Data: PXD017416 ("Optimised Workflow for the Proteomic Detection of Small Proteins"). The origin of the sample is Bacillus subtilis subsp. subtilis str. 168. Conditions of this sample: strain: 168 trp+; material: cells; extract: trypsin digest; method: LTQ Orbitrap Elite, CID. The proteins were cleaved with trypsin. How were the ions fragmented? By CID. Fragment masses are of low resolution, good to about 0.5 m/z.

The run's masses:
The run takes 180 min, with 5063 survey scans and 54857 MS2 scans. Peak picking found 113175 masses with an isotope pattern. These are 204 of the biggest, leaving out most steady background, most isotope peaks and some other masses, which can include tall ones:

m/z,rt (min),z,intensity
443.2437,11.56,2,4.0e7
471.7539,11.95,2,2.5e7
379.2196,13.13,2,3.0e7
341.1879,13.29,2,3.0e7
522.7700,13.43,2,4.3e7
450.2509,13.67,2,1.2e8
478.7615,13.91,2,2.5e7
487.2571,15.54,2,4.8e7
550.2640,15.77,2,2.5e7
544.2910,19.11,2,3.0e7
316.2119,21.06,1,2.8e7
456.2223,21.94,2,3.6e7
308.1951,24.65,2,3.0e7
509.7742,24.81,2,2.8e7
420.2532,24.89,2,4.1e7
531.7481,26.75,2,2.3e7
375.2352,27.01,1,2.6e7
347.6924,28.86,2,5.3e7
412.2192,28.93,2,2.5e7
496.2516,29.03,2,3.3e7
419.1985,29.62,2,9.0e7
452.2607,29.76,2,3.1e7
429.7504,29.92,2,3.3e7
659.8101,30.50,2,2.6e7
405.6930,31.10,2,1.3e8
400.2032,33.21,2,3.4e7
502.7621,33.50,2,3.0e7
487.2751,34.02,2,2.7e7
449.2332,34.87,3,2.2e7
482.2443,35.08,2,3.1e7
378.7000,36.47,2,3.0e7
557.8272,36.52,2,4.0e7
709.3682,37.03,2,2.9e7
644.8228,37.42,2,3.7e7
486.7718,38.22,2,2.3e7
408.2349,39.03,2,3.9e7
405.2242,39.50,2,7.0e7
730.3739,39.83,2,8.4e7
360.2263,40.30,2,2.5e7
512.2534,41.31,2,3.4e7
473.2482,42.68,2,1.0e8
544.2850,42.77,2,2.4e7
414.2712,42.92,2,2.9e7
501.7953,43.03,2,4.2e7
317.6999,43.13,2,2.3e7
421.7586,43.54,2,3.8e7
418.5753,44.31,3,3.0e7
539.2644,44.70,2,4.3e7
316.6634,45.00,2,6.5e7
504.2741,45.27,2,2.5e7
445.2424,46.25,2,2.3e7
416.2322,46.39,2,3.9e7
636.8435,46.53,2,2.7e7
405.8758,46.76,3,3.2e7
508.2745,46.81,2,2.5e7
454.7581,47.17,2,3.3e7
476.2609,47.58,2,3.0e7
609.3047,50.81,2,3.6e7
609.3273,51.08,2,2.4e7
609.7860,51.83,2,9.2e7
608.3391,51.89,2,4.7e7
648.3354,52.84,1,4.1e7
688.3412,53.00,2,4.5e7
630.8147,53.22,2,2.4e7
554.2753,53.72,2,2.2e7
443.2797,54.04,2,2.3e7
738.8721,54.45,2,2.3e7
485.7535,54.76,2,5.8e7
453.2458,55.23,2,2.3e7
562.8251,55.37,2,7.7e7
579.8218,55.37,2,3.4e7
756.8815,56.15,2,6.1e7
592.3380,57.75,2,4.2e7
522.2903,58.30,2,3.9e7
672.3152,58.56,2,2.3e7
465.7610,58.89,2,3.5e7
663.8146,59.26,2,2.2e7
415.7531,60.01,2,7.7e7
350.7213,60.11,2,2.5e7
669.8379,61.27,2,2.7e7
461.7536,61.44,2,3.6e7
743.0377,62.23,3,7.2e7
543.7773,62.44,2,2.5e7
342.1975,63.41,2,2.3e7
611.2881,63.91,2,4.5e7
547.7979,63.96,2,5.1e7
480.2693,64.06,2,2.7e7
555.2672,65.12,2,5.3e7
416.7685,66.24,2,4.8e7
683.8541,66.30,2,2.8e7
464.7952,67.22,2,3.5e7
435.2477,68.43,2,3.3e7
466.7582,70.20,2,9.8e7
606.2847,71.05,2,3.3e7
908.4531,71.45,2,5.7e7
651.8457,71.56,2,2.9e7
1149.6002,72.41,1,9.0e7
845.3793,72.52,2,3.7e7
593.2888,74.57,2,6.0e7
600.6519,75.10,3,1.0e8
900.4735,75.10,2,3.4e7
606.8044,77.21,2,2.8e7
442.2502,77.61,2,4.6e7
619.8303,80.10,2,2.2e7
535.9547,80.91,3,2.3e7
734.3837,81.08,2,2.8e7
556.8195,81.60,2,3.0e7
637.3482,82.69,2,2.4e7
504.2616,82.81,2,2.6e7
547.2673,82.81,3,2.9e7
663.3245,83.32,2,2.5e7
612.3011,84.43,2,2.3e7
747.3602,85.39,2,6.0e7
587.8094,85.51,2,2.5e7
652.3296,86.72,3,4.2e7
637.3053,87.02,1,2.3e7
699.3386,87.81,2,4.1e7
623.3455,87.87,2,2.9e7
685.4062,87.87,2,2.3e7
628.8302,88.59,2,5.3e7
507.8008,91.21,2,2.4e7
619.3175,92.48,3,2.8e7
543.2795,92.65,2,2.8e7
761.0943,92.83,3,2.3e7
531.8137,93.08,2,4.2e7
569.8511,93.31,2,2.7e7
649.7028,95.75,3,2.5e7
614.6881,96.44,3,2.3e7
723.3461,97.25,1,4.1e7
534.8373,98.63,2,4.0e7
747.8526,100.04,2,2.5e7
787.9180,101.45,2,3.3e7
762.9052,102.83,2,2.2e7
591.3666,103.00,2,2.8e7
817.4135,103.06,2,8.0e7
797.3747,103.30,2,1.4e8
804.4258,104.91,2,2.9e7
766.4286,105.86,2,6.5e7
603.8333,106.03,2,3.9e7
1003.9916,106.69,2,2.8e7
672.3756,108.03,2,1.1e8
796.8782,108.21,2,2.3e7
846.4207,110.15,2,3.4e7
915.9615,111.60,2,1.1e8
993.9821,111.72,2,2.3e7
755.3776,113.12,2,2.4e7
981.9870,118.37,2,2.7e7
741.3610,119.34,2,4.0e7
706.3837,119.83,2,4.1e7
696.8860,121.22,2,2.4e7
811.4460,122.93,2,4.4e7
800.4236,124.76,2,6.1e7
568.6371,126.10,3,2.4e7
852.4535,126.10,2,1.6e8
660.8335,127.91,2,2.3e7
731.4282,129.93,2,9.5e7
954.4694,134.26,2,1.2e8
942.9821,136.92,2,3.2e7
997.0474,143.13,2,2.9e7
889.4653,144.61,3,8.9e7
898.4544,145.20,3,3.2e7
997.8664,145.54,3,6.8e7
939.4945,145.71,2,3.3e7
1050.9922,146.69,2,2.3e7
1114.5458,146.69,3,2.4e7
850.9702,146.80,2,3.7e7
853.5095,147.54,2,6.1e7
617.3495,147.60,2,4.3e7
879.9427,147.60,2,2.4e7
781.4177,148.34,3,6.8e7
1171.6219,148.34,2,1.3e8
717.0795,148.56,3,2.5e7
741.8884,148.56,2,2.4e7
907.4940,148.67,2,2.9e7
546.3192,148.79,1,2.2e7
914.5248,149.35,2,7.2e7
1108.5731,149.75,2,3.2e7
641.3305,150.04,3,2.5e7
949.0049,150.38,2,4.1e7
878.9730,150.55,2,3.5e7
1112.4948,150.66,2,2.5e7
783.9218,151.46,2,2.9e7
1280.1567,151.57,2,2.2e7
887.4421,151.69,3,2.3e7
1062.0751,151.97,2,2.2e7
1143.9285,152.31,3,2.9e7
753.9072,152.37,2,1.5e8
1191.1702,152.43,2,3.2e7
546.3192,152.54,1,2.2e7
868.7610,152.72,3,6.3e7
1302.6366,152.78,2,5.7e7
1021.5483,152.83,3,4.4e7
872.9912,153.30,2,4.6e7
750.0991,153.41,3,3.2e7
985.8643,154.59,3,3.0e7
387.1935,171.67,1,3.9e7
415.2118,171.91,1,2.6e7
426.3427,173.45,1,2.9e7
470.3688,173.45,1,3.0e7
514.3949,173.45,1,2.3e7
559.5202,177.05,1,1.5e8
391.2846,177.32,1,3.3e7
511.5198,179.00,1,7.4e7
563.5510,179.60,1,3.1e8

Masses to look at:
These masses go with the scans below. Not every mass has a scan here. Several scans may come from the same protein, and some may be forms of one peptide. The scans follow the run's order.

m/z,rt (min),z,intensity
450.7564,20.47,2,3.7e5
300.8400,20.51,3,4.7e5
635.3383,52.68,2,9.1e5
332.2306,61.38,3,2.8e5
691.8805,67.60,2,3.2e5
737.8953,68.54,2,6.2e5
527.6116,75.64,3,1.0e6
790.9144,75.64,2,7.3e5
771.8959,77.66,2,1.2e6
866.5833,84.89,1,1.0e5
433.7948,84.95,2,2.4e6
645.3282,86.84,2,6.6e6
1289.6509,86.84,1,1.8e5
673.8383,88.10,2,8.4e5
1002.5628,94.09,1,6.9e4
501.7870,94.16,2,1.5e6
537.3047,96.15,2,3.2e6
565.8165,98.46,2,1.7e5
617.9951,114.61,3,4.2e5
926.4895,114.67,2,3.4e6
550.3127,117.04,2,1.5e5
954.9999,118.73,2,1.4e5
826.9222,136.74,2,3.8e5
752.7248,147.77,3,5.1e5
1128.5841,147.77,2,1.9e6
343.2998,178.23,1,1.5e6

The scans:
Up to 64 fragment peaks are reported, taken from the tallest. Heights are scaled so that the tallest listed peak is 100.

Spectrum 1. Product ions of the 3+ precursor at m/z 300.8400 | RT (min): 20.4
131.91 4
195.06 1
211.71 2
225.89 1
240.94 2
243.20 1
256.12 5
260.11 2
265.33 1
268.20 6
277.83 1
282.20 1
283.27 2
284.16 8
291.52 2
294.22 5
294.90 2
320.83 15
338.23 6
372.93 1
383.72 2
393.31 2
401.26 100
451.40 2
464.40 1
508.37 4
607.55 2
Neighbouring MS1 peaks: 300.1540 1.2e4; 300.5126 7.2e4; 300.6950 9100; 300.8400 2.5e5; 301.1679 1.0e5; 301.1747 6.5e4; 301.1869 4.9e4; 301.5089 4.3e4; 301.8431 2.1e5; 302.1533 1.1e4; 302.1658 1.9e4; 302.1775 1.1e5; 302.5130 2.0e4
What each peak is: 338.23 [y2]; 508.37 [y4]; 401.26 [y7^2+]; 268.20 [y7^3+]; 294.22 [b3]; 393.31 [b4]
Sequences that fit:
  VGHVGLYR (99%)
Source protein: Uracil phosphoribosyltransferase (upp, P39149)

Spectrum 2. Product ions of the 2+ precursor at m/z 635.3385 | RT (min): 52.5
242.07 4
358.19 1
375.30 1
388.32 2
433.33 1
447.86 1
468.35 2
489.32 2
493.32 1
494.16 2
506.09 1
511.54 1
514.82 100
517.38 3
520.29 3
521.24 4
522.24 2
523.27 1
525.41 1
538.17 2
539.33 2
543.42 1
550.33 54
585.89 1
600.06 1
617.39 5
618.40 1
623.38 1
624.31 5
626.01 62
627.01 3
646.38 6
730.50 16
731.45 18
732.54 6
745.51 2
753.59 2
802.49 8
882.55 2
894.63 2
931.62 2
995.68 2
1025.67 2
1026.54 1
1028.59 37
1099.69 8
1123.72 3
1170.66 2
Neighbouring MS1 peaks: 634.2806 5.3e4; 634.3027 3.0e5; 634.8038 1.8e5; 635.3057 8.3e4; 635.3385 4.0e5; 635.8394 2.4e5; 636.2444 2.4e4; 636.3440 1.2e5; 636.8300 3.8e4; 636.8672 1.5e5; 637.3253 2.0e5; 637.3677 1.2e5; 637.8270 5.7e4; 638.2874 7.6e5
What each peak is: 388.32 [y3]; 517.38 [y4]; 646.38 [y5]; 802.49 [y7]; 1028.59 [y9]; 514.82 [y9^2+]; 1099.69 [y10]; 550.33 [y10^2+]; 468.35 [b5]; 624.31 [b7]; 753.59 [b8]; 882.55 [b9]; 1123.72 [b11]; 626.01 [precursor-H2O^2+]
Sequences that fit:
  VAAPEGVEELQK (99%)
Source protein: Uracil phosphoribosyltransferase (upp, P39149)

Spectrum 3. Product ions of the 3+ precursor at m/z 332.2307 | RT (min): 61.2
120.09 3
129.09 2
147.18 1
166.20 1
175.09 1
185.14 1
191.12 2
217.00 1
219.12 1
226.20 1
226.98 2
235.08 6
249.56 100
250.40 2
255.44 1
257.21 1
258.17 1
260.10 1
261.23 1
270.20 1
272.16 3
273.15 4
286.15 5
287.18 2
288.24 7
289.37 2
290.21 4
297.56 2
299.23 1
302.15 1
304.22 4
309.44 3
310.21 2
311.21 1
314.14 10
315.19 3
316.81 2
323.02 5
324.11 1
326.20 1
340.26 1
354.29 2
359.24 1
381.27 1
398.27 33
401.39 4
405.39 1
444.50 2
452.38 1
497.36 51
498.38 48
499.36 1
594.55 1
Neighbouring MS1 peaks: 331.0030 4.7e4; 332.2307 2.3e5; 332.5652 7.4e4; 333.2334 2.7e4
What each peak is: 288.24 [y2]; 401.39 [y3]; 398.27 [b4]; 497.36 [b5]; 249.56 [y4^2+ or b5^2+]
Sequences that fit:
  KLGVVPILR (99%)
Source protein: Uracil phosphoribosyltransferase (upp, P39149)

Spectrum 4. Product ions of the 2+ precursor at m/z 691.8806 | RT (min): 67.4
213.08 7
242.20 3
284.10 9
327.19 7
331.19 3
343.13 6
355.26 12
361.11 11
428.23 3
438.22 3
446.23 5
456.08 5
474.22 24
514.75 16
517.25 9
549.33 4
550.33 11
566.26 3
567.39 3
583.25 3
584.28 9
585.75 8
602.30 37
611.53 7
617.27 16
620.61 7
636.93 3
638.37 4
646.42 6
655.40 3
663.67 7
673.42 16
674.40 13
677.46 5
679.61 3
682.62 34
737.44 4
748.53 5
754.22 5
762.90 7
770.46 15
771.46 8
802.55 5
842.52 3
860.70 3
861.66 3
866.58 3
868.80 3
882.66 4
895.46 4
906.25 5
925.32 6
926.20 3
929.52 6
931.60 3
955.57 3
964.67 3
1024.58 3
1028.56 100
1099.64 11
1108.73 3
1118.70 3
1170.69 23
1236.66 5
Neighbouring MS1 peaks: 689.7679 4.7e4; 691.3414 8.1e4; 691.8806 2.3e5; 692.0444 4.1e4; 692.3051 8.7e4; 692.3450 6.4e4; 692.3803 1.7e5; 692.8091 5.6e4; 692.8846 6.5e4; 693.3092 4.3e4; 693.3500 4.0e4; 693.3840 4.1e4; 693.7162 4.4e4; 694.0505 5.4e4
Relative to scan 2, this peptide measures about 113.08 Da heavier. Recurring here: that scan's y4, y5, y7, y9, y9^2+, y10 and y10^2+. Shifted by that mass: scan 2's b7 to 737.44 (b8 here), b8 to 866.58 (b9 here), b11 to 1236.66 (b12 here).
What each peak is: 517.25 [y4]; 646.42 [y5]; 802.55 [y7]; 931.60 [y8]; 1028.56 [y9]; 514.75 [y9^2+]; 1099.64 [y10]; 550.33 [y10^2+]; 1170.69 [y11]; 585.75 [y11^2+]; 213.08 [b2]; 284.10 [b3]; 355.26 [b4]; 638.37 [b7]; 737.44 [b8]; 866.58 [b9]; 1108.73 [b11]; 1236.66 [b12]; 327.19 [a4]; 682.62 [precursor-H2O^2+]
Sequences that fit:
  LVAAPEGVEELQK (99%)
Source protein: Uracil phosphoribosyltransferase (upp, P39149)

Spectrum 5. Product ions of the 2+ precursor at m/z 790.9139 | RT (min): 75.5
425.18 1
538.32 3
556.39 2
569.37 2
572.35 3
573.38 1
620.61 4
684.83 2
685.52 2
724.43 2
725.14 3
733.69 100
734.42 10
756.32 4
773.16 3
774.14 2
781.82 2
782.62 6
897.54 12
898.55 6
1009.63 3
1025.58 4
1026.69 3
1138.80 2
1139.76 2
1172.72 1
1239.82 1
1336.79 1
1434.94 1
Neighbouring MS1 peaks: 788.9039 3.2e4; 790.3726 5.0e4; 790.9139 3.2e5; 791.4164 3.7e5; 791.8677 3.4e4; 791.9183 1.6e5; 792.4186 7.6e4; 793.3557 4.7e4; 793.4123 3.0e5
What each peak is: 572.35 [y4]; 897.54 [y7]; 1025.58 [y8]; 620.61 [y10^2+]; 733.69 [y12^2+]; 556.39 [b5]; 1009.63 [b9]; 1172.72 [b10]; 724.43 [y12-H2O^2+]; 538.32 [b5-H2O]; 573.38 [y4 13C]; 898.55 [y7 13C]; 1026.69 [y8 13C]
Sequences that fit:
  DPETLKPVEYYVK (99%)
Source protein: Uracil phosphoribosyltransferase (upp, P39149)

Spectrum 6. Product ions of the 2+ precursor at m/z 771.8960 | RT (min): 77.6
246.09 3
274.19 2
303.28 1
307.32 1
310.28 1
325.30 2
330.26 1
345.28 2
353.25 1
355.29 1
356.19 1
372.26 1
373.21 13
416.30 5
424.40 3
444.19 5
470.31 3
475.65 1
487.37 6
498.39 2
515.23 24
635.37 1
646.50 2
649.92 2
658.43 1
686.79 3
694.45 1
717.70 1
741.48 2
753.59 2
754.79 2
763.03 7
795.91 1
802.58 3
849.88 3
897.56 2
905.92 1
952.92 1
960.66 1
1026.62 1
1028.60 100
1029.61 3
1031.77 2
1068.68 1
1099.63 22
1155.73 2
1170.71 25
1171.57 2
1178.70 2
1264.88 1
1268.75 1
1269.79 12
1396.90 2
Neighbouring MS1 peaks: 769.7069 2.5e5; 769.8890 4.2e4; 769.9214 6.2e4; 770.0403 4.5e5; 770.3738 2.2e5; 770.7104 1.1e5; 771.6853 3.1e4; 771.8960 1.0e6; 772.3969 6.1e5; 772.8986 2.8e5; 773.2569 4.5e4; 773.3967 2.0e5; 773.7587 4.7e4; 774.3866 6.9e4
Relative to scan 4, this peptide measures about 160.03 Da heavier. Recurring here: scan 4's y7, y9, y10 and y11. Moved by the same mass: that scan's b2 to 373.21 (b3 here), b3 to 444.19 (b4 here), b4 to 515.23 (b5 here), b8 to 897.56 (b9 here), b9 to 1026.62 (b10 here).
What each peak is: 802.58 [y7]; 1028.60 [y9]; 1099.63 [y10]; 1170.71 [y11]; 1269.79 [y12]; 373.21 [b3]; 444.19 [b4]; 515.23 [b5]; 741.48 [b7]; 897.56 [b9]; 1026.62 [b10]; 1268.75 [b12]; 1396.90 [b13]; 498.39 [b5-NH3]; 246.09 [a2]; 416.30 [a4]; 487.37 [a5]; 763.03 [precursor-H2O^2+]; 1029.61 [y9 13C]; 1171.57 [y11 13C]
Sequences that fit:
  C[Carbamidomethyl]LVAAPEGVEELQK (99%)
Source protein: Uracil phosphoribosyltransferase (upp, P39149)

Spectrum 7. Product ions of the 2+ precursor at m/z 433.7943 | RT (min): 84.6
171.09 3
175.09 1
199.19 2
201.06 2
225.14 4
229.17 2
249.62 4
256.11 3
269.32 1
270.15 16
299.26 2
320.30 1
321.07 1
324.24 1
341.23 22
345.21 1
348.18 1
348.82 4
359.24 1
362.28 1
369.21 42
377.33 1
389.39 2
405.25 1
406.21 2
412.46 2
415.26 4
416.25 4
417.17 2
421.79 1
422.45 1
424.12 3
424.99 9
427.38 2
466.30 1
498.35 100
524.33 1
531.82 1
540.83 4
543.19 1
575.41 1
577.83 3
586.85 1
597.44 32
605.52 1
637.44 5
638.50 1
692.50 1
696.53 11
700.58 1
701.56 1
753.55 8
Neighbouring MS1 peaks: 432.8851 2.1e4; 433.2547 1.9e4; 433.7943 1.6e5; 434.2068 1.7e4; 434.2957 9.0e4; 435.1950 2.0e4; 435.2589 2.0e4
What each peak is: 498.35 [y4]; 249.62 [y4^2+]; 597.44 [y5]; 299.26 [y5^2+]; 696.53 [y6]; 348.82 [y6^2+]; 753.55 [y7]; 171.09 [b2]; 270.15 [b3]; 369.21 [b4]; 341.23 [a4]; 424.99 [precursor-H2O^2+]
Sequences that fit:
  LGVVPILR (99%)
Source protein: Uracil phosphoribosyltransferase (upp, P39149)

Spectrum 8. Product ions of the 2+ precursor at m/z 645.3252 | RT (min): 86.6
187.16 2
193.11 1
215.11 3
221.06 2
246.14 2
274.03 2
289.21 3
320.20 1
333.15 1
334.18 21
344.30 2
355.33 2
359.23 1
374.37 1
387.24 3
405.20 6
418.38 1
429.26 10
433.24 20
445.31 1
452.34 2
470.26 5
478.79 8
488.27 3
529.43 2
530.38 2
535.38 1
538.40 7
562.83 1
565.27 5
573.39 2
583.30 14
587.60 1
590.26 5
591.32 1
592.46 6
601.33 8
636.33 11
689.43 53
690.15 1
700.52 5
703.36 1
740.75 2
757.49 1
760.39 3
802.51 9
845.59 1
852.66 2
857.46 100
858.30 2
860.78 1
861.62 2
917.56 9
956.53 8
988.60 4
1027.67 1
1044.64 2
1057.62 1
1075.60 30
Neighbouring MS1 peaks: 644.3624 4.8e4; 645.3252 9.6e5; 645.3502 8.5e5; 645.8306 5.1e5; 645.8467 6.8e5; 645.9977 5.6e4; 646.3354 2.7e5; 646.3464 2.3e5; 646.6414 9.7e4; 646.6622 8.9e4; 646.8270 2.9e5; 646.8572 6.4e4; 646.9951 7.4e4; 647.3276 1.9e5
What each peak is: 590.26 [y6]; 760.39 [y8]; 857.46 [y9]; 429.26 [y9^2+]; 956.53 [y10]; 478.79 [y10^2+]; 221.06 [b2]; 334.18 [b3]; 433.24 [b4]; 700.52 [b7]; 405.20 [a4]; 636.33 [precursor-H2O^2+]; 591.32 [y6 13C]; 858.30 [y9 13C]
Sequences that fit:
  GYIVPGLGDAGDR (99%)
Source protein: Uracil phosphoribosyltransferase (upp, P39149)

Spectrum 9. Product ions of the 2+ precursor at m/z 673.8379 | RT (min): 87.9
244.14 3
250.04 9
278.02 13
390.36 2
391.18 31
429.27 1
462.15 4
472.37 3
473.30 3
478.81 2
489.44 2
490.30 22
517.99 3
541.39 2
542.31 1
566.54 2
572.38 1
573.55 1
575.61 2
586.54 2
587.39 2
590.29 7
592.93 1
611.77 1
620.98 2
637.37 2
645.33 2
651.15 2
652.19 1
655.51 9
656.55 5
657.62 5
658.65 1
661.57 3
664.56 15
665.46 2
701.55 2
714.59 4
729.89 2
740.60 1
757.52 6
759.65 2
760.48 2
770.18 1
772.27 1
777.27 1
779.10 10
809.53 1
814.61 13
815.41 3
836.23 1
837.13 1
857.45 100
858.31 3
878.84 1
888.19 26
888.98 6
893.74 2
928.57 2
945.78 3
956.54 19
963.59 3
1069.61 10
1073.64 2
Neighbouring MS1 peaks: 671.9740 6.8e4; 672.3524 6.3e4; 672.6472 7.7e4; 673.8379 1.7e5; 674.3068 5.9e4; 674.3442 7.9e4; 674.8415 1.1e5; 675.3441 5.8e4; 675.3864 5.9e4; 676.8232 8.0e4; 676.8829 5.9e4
Relative to scan 8, this peptide measures about 57.03 Da heavier. Recurring here: that scan's y6, y8, y9, y10 and y10^2+. Shifted by that mass: that scan's b2 to 278.02, b3 to 391.18, b4 to 490.30, b7 to 757.52.
What each peak is: 590.29 [y6]; 760.48 [y8]; 857.45 [y9]; 956.54 [y10]; 478.81 [y10^2+]; 1069.61 [y11]; 278.02 [b2]; 391.18 [b3]; 490.30 [b4]; 587.39 [b5]; 757.52 [b7]; 814.61 [b8]; 472.37 [b4-H2O]; 250.04 [a2]; 858.31 [y9 13C]
Sequences that fit:
  [Carbamidomethyl]-GYIVPGLGDAGDR (60%)
  something unlisted (40%)
Source protein: Uracil phosphoribosyltransferase (upp, P39149), if the peptide is right

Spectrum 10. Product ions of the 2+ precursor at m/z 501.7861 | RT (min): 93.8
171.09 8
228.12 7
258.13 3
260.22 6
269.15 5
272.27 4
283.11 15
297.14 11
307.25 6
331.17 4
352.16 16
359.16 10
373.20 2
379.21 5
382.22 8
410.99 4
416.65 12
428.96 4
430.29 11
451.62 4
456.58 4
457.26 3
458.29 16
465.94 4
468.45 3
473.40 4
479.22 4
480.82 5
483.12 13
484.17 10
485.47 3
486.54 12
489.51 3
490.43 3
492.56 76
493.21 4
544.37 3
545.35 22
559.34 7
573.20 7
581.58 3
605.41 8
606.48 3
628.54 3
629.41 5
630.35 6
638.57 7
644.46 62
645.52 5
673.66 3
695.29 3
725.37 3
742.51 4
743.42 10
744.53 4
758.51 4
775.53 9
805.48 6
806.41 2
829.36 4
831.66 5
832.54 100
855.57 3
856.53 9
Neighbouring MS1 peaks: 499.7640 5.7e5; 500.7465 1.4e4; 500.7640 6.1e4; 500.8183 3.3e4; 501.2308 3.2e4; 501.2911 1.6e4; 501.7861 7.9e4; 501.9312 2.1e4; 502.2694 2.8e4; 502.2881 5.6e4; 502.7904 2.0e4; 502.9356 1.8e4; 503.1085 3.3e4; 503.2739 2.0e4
What each peak is: 260.22 [y2]; 430.29 [y4]; 545.35 [y5]; 644.46 [y6]; 775.53 [y7]; 832.54 [y8]; 416.65 [y8^2+]; 171.09 [b2]; 228.12 [b3]; 359.16 [b4]; 458.29 [b5]; 630.35 [b7]; 743.42 [b8]; 856.53 [b9]; 758.51 [y7-NH3]; 725.37 [b8-H2O]; 331.17 [a4]; 492.56 [precursor-H2O^2+]; 645.52 [y6 13C]; 744.53 [b8 13C]
Sequences that fit:
  GLGMVDGILK (99%)
Source protein: Uracil phosphoribosyltransferase (upp, P39149)

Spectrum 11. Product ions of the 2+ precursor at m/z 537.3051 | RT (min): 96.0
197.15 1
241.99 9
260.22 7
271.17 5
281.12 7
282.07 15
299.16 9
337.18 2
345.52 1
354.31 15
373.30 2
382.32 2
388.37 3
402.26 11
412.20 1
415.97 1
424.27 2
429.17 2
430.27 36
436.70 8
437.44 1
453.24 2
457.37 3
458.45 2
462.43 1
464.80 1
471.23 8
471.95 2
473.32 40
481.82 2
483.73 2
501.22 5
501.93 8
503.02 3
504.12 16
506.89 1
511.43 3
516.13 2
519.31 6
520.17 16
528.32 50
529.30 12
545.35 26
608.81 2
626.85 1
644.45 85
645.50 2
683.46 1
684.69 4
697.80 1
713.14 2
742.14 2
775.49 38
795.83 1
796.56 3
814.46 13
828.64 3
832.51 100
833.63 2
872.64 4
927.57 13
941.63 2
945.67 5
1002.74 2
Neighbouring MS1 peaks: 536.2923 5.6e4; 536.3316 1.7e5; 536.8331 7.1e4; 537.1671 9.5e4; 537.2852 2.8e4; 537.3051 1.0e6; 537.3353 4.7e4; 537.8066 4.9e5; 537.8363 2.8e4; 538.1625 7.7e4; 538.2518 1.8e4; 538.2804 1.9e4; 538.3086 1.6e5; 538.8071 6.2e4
Relative to scan 10, this peptide measures about 71.04 Da heavier. The peaks in common include that scan's y2, y5, y6, y7 and y8. Moved by the same mass: scan 10's b3 to 299.16 (b4 here), b8 to 814.46 (b9 here), b9 to 927.57 (b10 here).
What each peak is: 260.22 [y2]; 545.35 [y5]; 644.45 [y6]; 775.49 [y7]; 388.37 [y7^2+]; 832.51 [y8]; 945.67 [y9]; 473.32 [y9^2+]; 1002.74 [y10]; 501.93 [y10^2+]; 299.16 [b4]; 814.46 [b9]; 927.57 [b10]; 281.12 [b4-H2O]; 511.43 [b6-H2O]; 796.56 [b9-H2O]; 271.17 [a4]; 402.26 [a5]; 430.27 [b5 or y4]; 528.32 [precursor-H2O^2+]; 645.50 [y6 13C]; 833.63 [y8 13C]
Sequences that fit:
  AGLGMVDGILK (99%)
Source protein: Uracil phosphoribosyltransferase (upp, P39149)

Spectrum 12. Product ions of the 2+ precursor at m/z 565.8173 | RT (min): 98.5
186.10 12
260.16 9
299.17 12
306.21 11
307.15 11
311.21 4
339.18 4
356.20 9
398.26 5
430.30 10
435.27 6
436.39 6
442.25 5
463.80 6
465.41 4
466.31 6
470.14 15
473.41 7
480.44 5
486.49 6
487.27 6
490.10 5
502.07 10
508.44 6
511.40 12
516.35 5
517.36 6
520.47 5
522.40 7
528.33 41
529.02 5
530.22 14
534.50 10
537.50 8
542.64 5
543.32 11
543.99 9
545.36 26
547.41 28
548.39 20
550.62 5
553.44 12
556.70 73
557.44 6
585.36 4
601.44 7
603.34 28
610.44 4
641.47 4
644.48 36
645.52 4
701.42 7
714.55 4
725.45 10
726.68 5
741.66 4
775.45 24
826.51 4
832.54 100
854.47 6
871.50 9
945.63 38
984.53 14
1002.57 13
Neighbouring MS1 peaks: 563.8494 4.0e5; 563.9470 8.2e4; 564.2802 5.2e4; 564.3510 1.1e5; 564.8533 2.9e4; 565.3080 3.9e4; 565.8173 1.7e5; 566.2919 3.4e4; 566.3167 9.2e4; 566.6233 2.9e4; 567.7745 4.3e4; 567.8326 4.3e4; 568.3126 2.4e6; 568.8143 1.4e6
Relative to scan 11, this peptide measures about 57.02 Da heavier. The peaks in common include that scan's y5, y6, y7, y8, y9, y9^2+, y10 and y10^2+. Shifted by that mass: that scan's b4 to 356.20, b9 to 871.50, b10 to 984.53.
What each peak is: 260.16 [y2]; 430.30 [y4]; 545.36 [y5]; 644.48 [y6]; 775.45 [y7]; 832.54 [y8]; 945.63 [y9]; 473.41 [y9^2+]; 1002.57 [y10]; 502.07 [y10^2+]; 186.10 [b2]; 299.17 [b3]; 356.20 [b4]; 487.27 [b5]; 701.42 [b7]; 871.50 [b9]; 984.53 [b10]; 528.33 [y5-NH3]; 339.18 [b4-NH3]; 556.70 [precursor-H2O^2+]; 645.52 [y6 13C]
Sequences that fit:
  [Carbamidomethyl]-AGLGMVDGILK (70%)
  something unlisted (30%)
Source protein: Uracil phosphoribosyltransferase (upp, P39149), if the peptide is right

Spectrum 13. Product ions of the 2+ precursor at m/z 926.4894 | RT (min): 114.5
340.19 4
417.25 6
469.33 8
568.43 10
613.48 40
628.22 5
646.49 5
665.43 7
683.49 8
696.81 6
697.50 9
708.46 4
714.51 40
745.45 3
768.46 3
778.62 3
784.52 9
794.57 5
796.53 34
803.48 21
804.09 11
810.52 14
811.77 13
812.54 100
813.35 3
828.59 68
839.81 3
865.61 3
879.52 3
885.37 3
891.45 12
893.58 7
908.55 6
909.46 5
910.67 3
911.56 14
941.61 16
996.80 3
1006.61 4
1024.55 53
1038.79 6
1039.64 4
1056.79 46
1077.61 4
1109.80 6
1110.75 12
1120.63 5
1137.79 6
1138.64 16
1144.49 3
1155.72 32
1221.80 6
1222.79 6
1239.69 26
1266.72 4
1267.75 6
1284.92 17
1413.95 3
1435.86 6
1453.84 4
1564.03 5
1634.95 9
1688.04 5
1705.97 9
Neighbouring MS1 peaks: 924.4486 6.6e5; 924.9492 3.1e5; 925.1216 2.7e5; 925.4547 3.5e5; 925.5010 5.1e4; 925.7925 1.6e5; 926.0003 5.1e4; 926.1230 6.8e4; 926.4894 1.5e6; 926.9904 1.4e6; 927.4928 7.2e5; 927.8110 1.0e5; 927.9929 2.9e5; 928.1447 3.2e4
What each peak is: 417.25 [y4]; 613.48 [y6]; 714.51 [y7]; 828.59 [y8]; 941.61 [y9]; 1056.79 [y10]; 1155.72 [y11]; 1284.92 [y12]; 1413.95 [y13]; 812.54 [y15^2+]; 568.43 [b5]; 796.53 [b7]; 911.56 [b8]; 1024.55 [b9]; 1138.64 [b10]; 1239.69 [b11]; 1435.86 [b13]; 1564.03 [b14]; 1634.95 [b15]; 1705.97 [b16]; 810.52 [y8-H2O]; 1038.79 [y10-H2O]; 1137.79 [y11-H2O]; 1266.72 [y12-H2O]; 1267.75 [y12-NH3]; 803.48 [y15-H2O^2+]; 778.62 [b7-H2O]; 893.58 [b8-H2O]; 1006.61 [b9-H2O]; 1120.63 [b10-H2O]; 1221.80 [b11-H2O]; 1688.04 [b16-H2O]; 768.46 [a7]; 1110.75 [a10]; 697.50 [b6 or y7-NH3]
Sequences that fit:
  DLPLEEVDINTPVQAAK (99%)
Source protein: Uracil phosphoribosyltransferase (upp, P39149)

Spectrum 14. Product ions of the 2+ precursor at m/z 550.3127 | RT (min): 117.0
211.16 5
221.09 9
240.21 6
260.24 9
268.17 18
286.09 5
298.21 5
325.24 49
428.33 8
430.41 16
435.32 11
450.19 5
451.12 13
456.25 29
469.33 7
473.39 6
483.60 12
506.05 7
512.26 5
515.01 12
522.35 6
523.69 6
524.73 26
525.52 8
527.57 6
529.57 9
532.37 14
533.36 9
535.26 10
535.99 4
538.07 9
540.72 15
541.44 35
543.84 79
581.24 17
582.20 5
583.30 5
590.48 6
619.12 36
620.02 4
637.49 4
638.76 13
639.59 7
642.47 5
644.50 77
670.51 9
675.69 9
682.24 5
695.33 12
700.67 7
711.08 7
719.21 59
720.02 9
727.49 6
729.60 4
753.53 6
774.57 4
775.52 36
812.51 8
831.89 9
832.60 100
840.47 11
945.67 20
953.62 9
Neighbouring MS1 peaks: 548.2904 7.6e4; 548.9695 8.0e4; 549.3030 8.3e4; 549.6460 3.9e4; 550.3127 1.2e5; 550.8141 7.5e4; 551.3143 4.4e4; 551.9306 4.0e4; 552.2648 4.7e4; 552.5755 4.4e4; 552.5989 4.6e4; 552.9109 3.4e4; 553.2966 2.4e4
Against scan 11, this peptide measures about 26.02 Da heavier. Shared peaks include that scan's y2, y6, y7, y8, y9 and y9^2+. Shifted by that mass: scan 11's b4 to 325.24, b9 to 840.47, b10 to 953.62.
What each peak is: 260.24 [y2]; 430.41 [y4]; 644.50 [y6]; 775.52 [y7]; 832.60 [y8]; 945.67 [y9]; 473.39 [y9^2+]; 268.17 [b3]; 325.24 [b4]; 456.25 [b5]; 670.51 [b7]; 727.49 [b8]; 840.47 [b9]; 953.62 [b10]; 240.21 [a3]; 428.33 [a5]; 642.47 [a7]; 812.51 [a9]; 541.44 [precursor-H2O^2+]
Sequences that fit:
  [Delta:H(2)C(2)]-AGLGMVDGILK (85%)
  something unlisted (15%)
Source protein: Uracil phosphoribosyltransferase (upp, P39149)

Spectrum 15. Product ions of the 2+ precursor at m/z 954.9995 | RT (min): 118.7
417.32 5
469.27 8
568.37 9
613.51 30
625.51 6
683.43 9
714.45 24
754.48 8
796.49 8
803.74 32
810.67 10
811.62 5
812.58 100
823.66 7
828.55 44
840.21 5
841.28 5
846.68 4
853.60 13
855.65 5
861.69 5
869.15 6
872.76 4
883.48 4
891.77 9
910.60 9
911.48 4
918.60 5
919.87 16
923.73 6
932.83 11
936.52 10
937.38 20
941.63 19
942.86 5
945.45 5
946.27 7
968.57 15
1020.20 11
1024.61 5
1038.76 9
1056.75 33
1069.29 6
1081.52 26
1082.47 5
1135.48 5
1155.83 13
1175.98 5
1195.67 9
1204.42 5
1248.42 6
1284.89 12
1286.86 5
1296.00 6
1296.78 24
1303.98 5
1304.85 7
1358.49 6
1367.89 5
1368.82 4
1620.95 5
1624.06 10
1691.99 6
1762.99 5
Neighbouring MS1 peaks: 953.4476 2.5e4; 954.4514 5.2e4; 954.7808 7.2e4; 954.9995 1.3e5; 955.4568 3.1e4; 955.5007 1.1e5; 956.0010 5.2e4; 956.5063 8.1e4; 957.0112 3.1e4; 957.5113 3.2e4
Compared with scan 13, this peptide measures about 57.02 Da heavier. The peaks in common include that scan's y6, y7, y8, y9, y10, y11, y12 and y15^2+. Moved by the same mass: scan 13's b5 to 625.51, b7 to 853.60, b8 to 968.57, b10 to 1195.67, b11 to 1296.78.
What each peak is: 417.32 [y4]; 613.51 [y6]; 714.45 [y7]; 828.55 [y8]; 941.63 [y9]; 1056.75 [y10]; 1155.83 [y11]; 1284.89 [y12]; 1624.06 [y15]; 812.58 [y15^2+]; 869.15 [y16^2+]; 625.51 [b5]; 754.48 [b6]; 853.60 [b7]; 968.57 [b8]; 1195.67 [b10]; 1296.78 [b11]; 1620.95 [b14]; 1691.99 [b15]; 1762.99 [b16]; 810.67 [y8-H2O]; 923.73 [y9-H2O]; 1038.76 [y10-H2O]; 803.74 [y15-H2O^2+]; 946.27 [precursor-H2O^2+]
Sequences that fit:
  [Carbamidomethyl]-DLPLEEVDINTPVQAAK (90%)
Source protein: Uracil phosphoribosyltransferase (upp, P39149)

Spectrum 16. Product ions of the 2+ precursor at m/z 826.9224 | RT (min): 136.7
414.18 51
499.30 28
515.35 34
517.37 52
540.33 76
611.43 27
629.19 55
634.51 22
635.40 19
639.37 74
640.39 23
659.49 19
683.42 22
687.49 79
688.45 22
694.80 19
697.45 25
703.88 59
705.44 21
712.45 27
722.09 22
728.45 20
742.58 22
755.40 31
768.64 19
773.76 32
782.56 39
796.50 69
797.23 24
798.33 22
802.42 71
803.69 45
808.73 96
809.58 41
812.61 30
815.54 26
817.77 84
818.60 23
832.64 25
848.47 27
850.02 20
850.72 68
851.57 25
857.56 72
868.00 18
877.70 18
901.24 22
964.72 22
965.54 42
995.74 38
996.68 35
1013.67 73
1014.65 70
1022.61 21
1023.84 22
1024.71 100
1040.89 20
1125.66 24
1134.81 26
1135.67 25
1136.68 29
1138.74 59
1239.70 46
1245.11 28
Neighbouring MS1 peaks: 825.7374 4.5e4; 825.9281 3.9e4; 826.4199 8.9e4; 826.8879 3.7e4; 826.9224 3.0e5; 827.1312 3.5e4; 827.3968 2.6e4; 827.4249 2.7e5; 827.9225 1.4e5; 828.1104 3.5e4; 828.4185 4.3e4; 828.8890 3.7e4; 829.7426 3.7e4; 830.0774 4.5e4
Compared with scan 13, this peptide measures about 199.13 Da lighter. Shared peaks include that scan's b7, b9, b10 and b11. Moved by the same mass: scan 13's y6 to 414.18 (y4 here), y7 to 515.35 (y5 here), y8 to 629.19 (y6 here), y9 to 742.58 (y7 here), y10 to 857.56 (y8 here).
What each peak is: 414.18 [y4]; 515.35 [y5]; 629.19 [y6]; 742.58 [y7]; 857.56 [y8]; 697.45 [b6]; 796.50 [b7]; 1024.71 [b9]; 1138.74 [b10]; 1239.70 [b11]; 611.43 [y6-H2O]; 817.77 [precursor-H2O^2+]
Sequences that fit:
  DLPLEEVDINTPVQA (85%)
  something unlisted (15%)
Source protein: Uracil phosphoribosyltransferase (upp, P39149)

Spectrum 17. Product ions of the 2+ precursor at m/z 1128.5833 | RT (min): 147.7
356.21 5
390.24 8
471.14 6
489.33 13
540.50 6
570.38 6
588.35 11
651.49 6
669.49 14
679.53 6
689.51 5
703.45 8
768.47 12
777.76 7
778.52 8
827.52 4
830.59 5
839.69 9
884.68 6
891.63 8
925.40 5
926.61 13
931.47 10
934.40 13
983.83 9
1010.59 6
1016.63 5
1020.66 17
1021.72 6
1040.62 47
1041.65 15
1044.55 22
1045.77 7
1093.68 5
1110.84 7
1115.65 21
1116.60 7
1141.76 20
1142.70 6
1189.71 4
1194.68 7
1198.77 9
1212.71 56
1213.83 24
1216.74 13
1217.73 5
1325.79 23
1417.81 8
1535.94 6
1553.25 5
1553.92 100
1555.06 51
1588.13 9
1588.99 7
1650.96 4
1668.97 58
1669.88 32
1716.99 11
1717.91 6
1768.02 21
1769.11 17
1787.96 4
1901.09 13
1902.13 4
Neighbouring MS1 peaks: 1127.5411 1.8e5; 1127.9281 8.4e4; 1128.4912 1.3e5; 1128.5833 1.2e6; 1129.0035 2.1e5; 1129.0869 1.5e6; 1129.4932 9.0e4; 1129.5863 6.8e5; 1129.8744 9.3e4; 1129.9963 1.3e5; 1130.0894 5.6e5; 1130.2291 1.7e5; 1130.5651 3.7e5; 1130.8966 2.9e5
What each peak is: 356.21 [y3]; 540.50 [y5]; 669.49 [y6]; 768.47 [y7]; 839.69 [y8]; 926.61 [y9]; 1040.62 [y11]; 1141.76 [y12]; 1212.71 [y13]; 1325.79 [y14]; 1553.92 [y16]; 777.76 [y16^2+]; 1668.97 [y17]; 1768.02 [y18]; 884.68 [y18^2+]; 934.40 [y19^2+]; 390.24 [b3]; 489.33 [b4]; 588.35 [b5]; 703.45 [b6]; 931.47 [b8]; 1044.55 [b9]; 1115.65 [b10]; 1216.74 [b11]; 1417.81 [b14]; 1716.99 [b17]; 1787.96 [b18]; 1901.09 [b19]; 651.49 [y6-H2O]; 1194.68 [y13-H2O]; 1535.94 [y16-H2O]; 1650.96 [y17-H2O]; 570.38 [b5-H2O]; 1198.77 [b11-H2O]; 1016.63 [a9]; 1041.65 [y11 13C]; 1116.60 [b10 13C]; 1142.70 [y12 13C]; 1213.83 [y13 13C]; 1217.73 [b11 13C]; 1555.06 [y16 13C]; 1669.88 [y17 13C]; 1717.91 [b17 13C]; 1769.11 [y18 13C]; 1902.13 [b19 13C]
Sequences that fit:
  EFIVVDPMLATGGSAVEAIHSL (99%)
Source protein: Uracil phosphoribosyltransferase (upp, P39149)

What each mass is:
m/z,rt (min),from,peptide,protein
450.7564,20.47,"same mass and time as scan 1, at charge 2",VGHVGLYR,upp
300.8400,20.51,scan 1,VGHVGLYR,upp
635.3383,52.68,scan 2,VAAPEGVEELQK,upp
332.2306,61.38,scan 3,KLGVVPILR,upp
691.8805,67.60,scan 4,LVAAPEGVEELQK,upp
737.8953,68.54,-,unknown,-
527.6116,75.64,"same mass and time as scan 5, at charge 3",DPETLKPVEYYVK,upp
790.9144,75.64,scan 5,DPETLKPVEYYVK,upp
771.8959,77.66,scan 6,C[Carbamidomethyl]LVAAPEGVEELQK,upp
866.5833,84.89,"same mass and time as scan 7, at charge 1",LGVVPILR,upp
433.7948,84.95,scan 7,LGVVPILR,upp
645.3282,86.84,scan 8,GYIVPGLGDAGDR,upp
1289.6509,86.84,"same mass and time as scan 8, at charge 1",GYIVPGLGDAGDR,upp
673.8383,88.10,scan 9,[Carbamidomethyl]-GYIVPGLGDAGDR (uncertain),"upp, if the peptide is right"
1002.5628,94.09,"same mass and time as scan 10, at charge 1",GLGMVDGILK,upp
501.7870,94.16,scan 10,GLGMVDGILK,upp
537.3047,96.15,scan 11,AGLGMVDGILK,upp
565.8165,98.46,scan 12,[Carbamidomethyl]-AGLGMVDGILK (uncertain),"upp, if the peptide is right"
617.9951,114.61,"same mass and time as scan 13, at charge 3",DLPLEEVDINTPVQAAK,upp
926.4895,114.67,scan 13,DLPLEEVDINTPVQAAK,upp
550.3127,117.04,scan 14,[Delta:H(2)C(2)]-AGLGMVDGILK,upp
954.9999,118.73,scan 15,[Carbamidomethyl]-DLPLEEVDINTPVQAAK,upp
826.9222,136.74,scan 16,DLPLEEVDINTPVQA,upp
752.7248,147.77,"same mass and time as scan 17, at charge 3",EFIVVDPMLATGGSAVEAIHSL,upp
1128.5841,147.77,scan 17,EFIVVDPMLATGGSAVEAIHSL,upp
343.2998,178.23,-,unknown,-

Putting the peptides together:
- Scans 1, 2, 3, 4, 5, 6, 7, 8, 10, 11, 13, 14, 15, 16 and 17: 13 peptides of Uracil phosphoribosyltransferase (upp, P39149). These scans cover residues 47-63, 71-90, 97-117, 126-147, 159-172 and 192-204 of its 209 residues. Scans 9 and 12 may belong here too.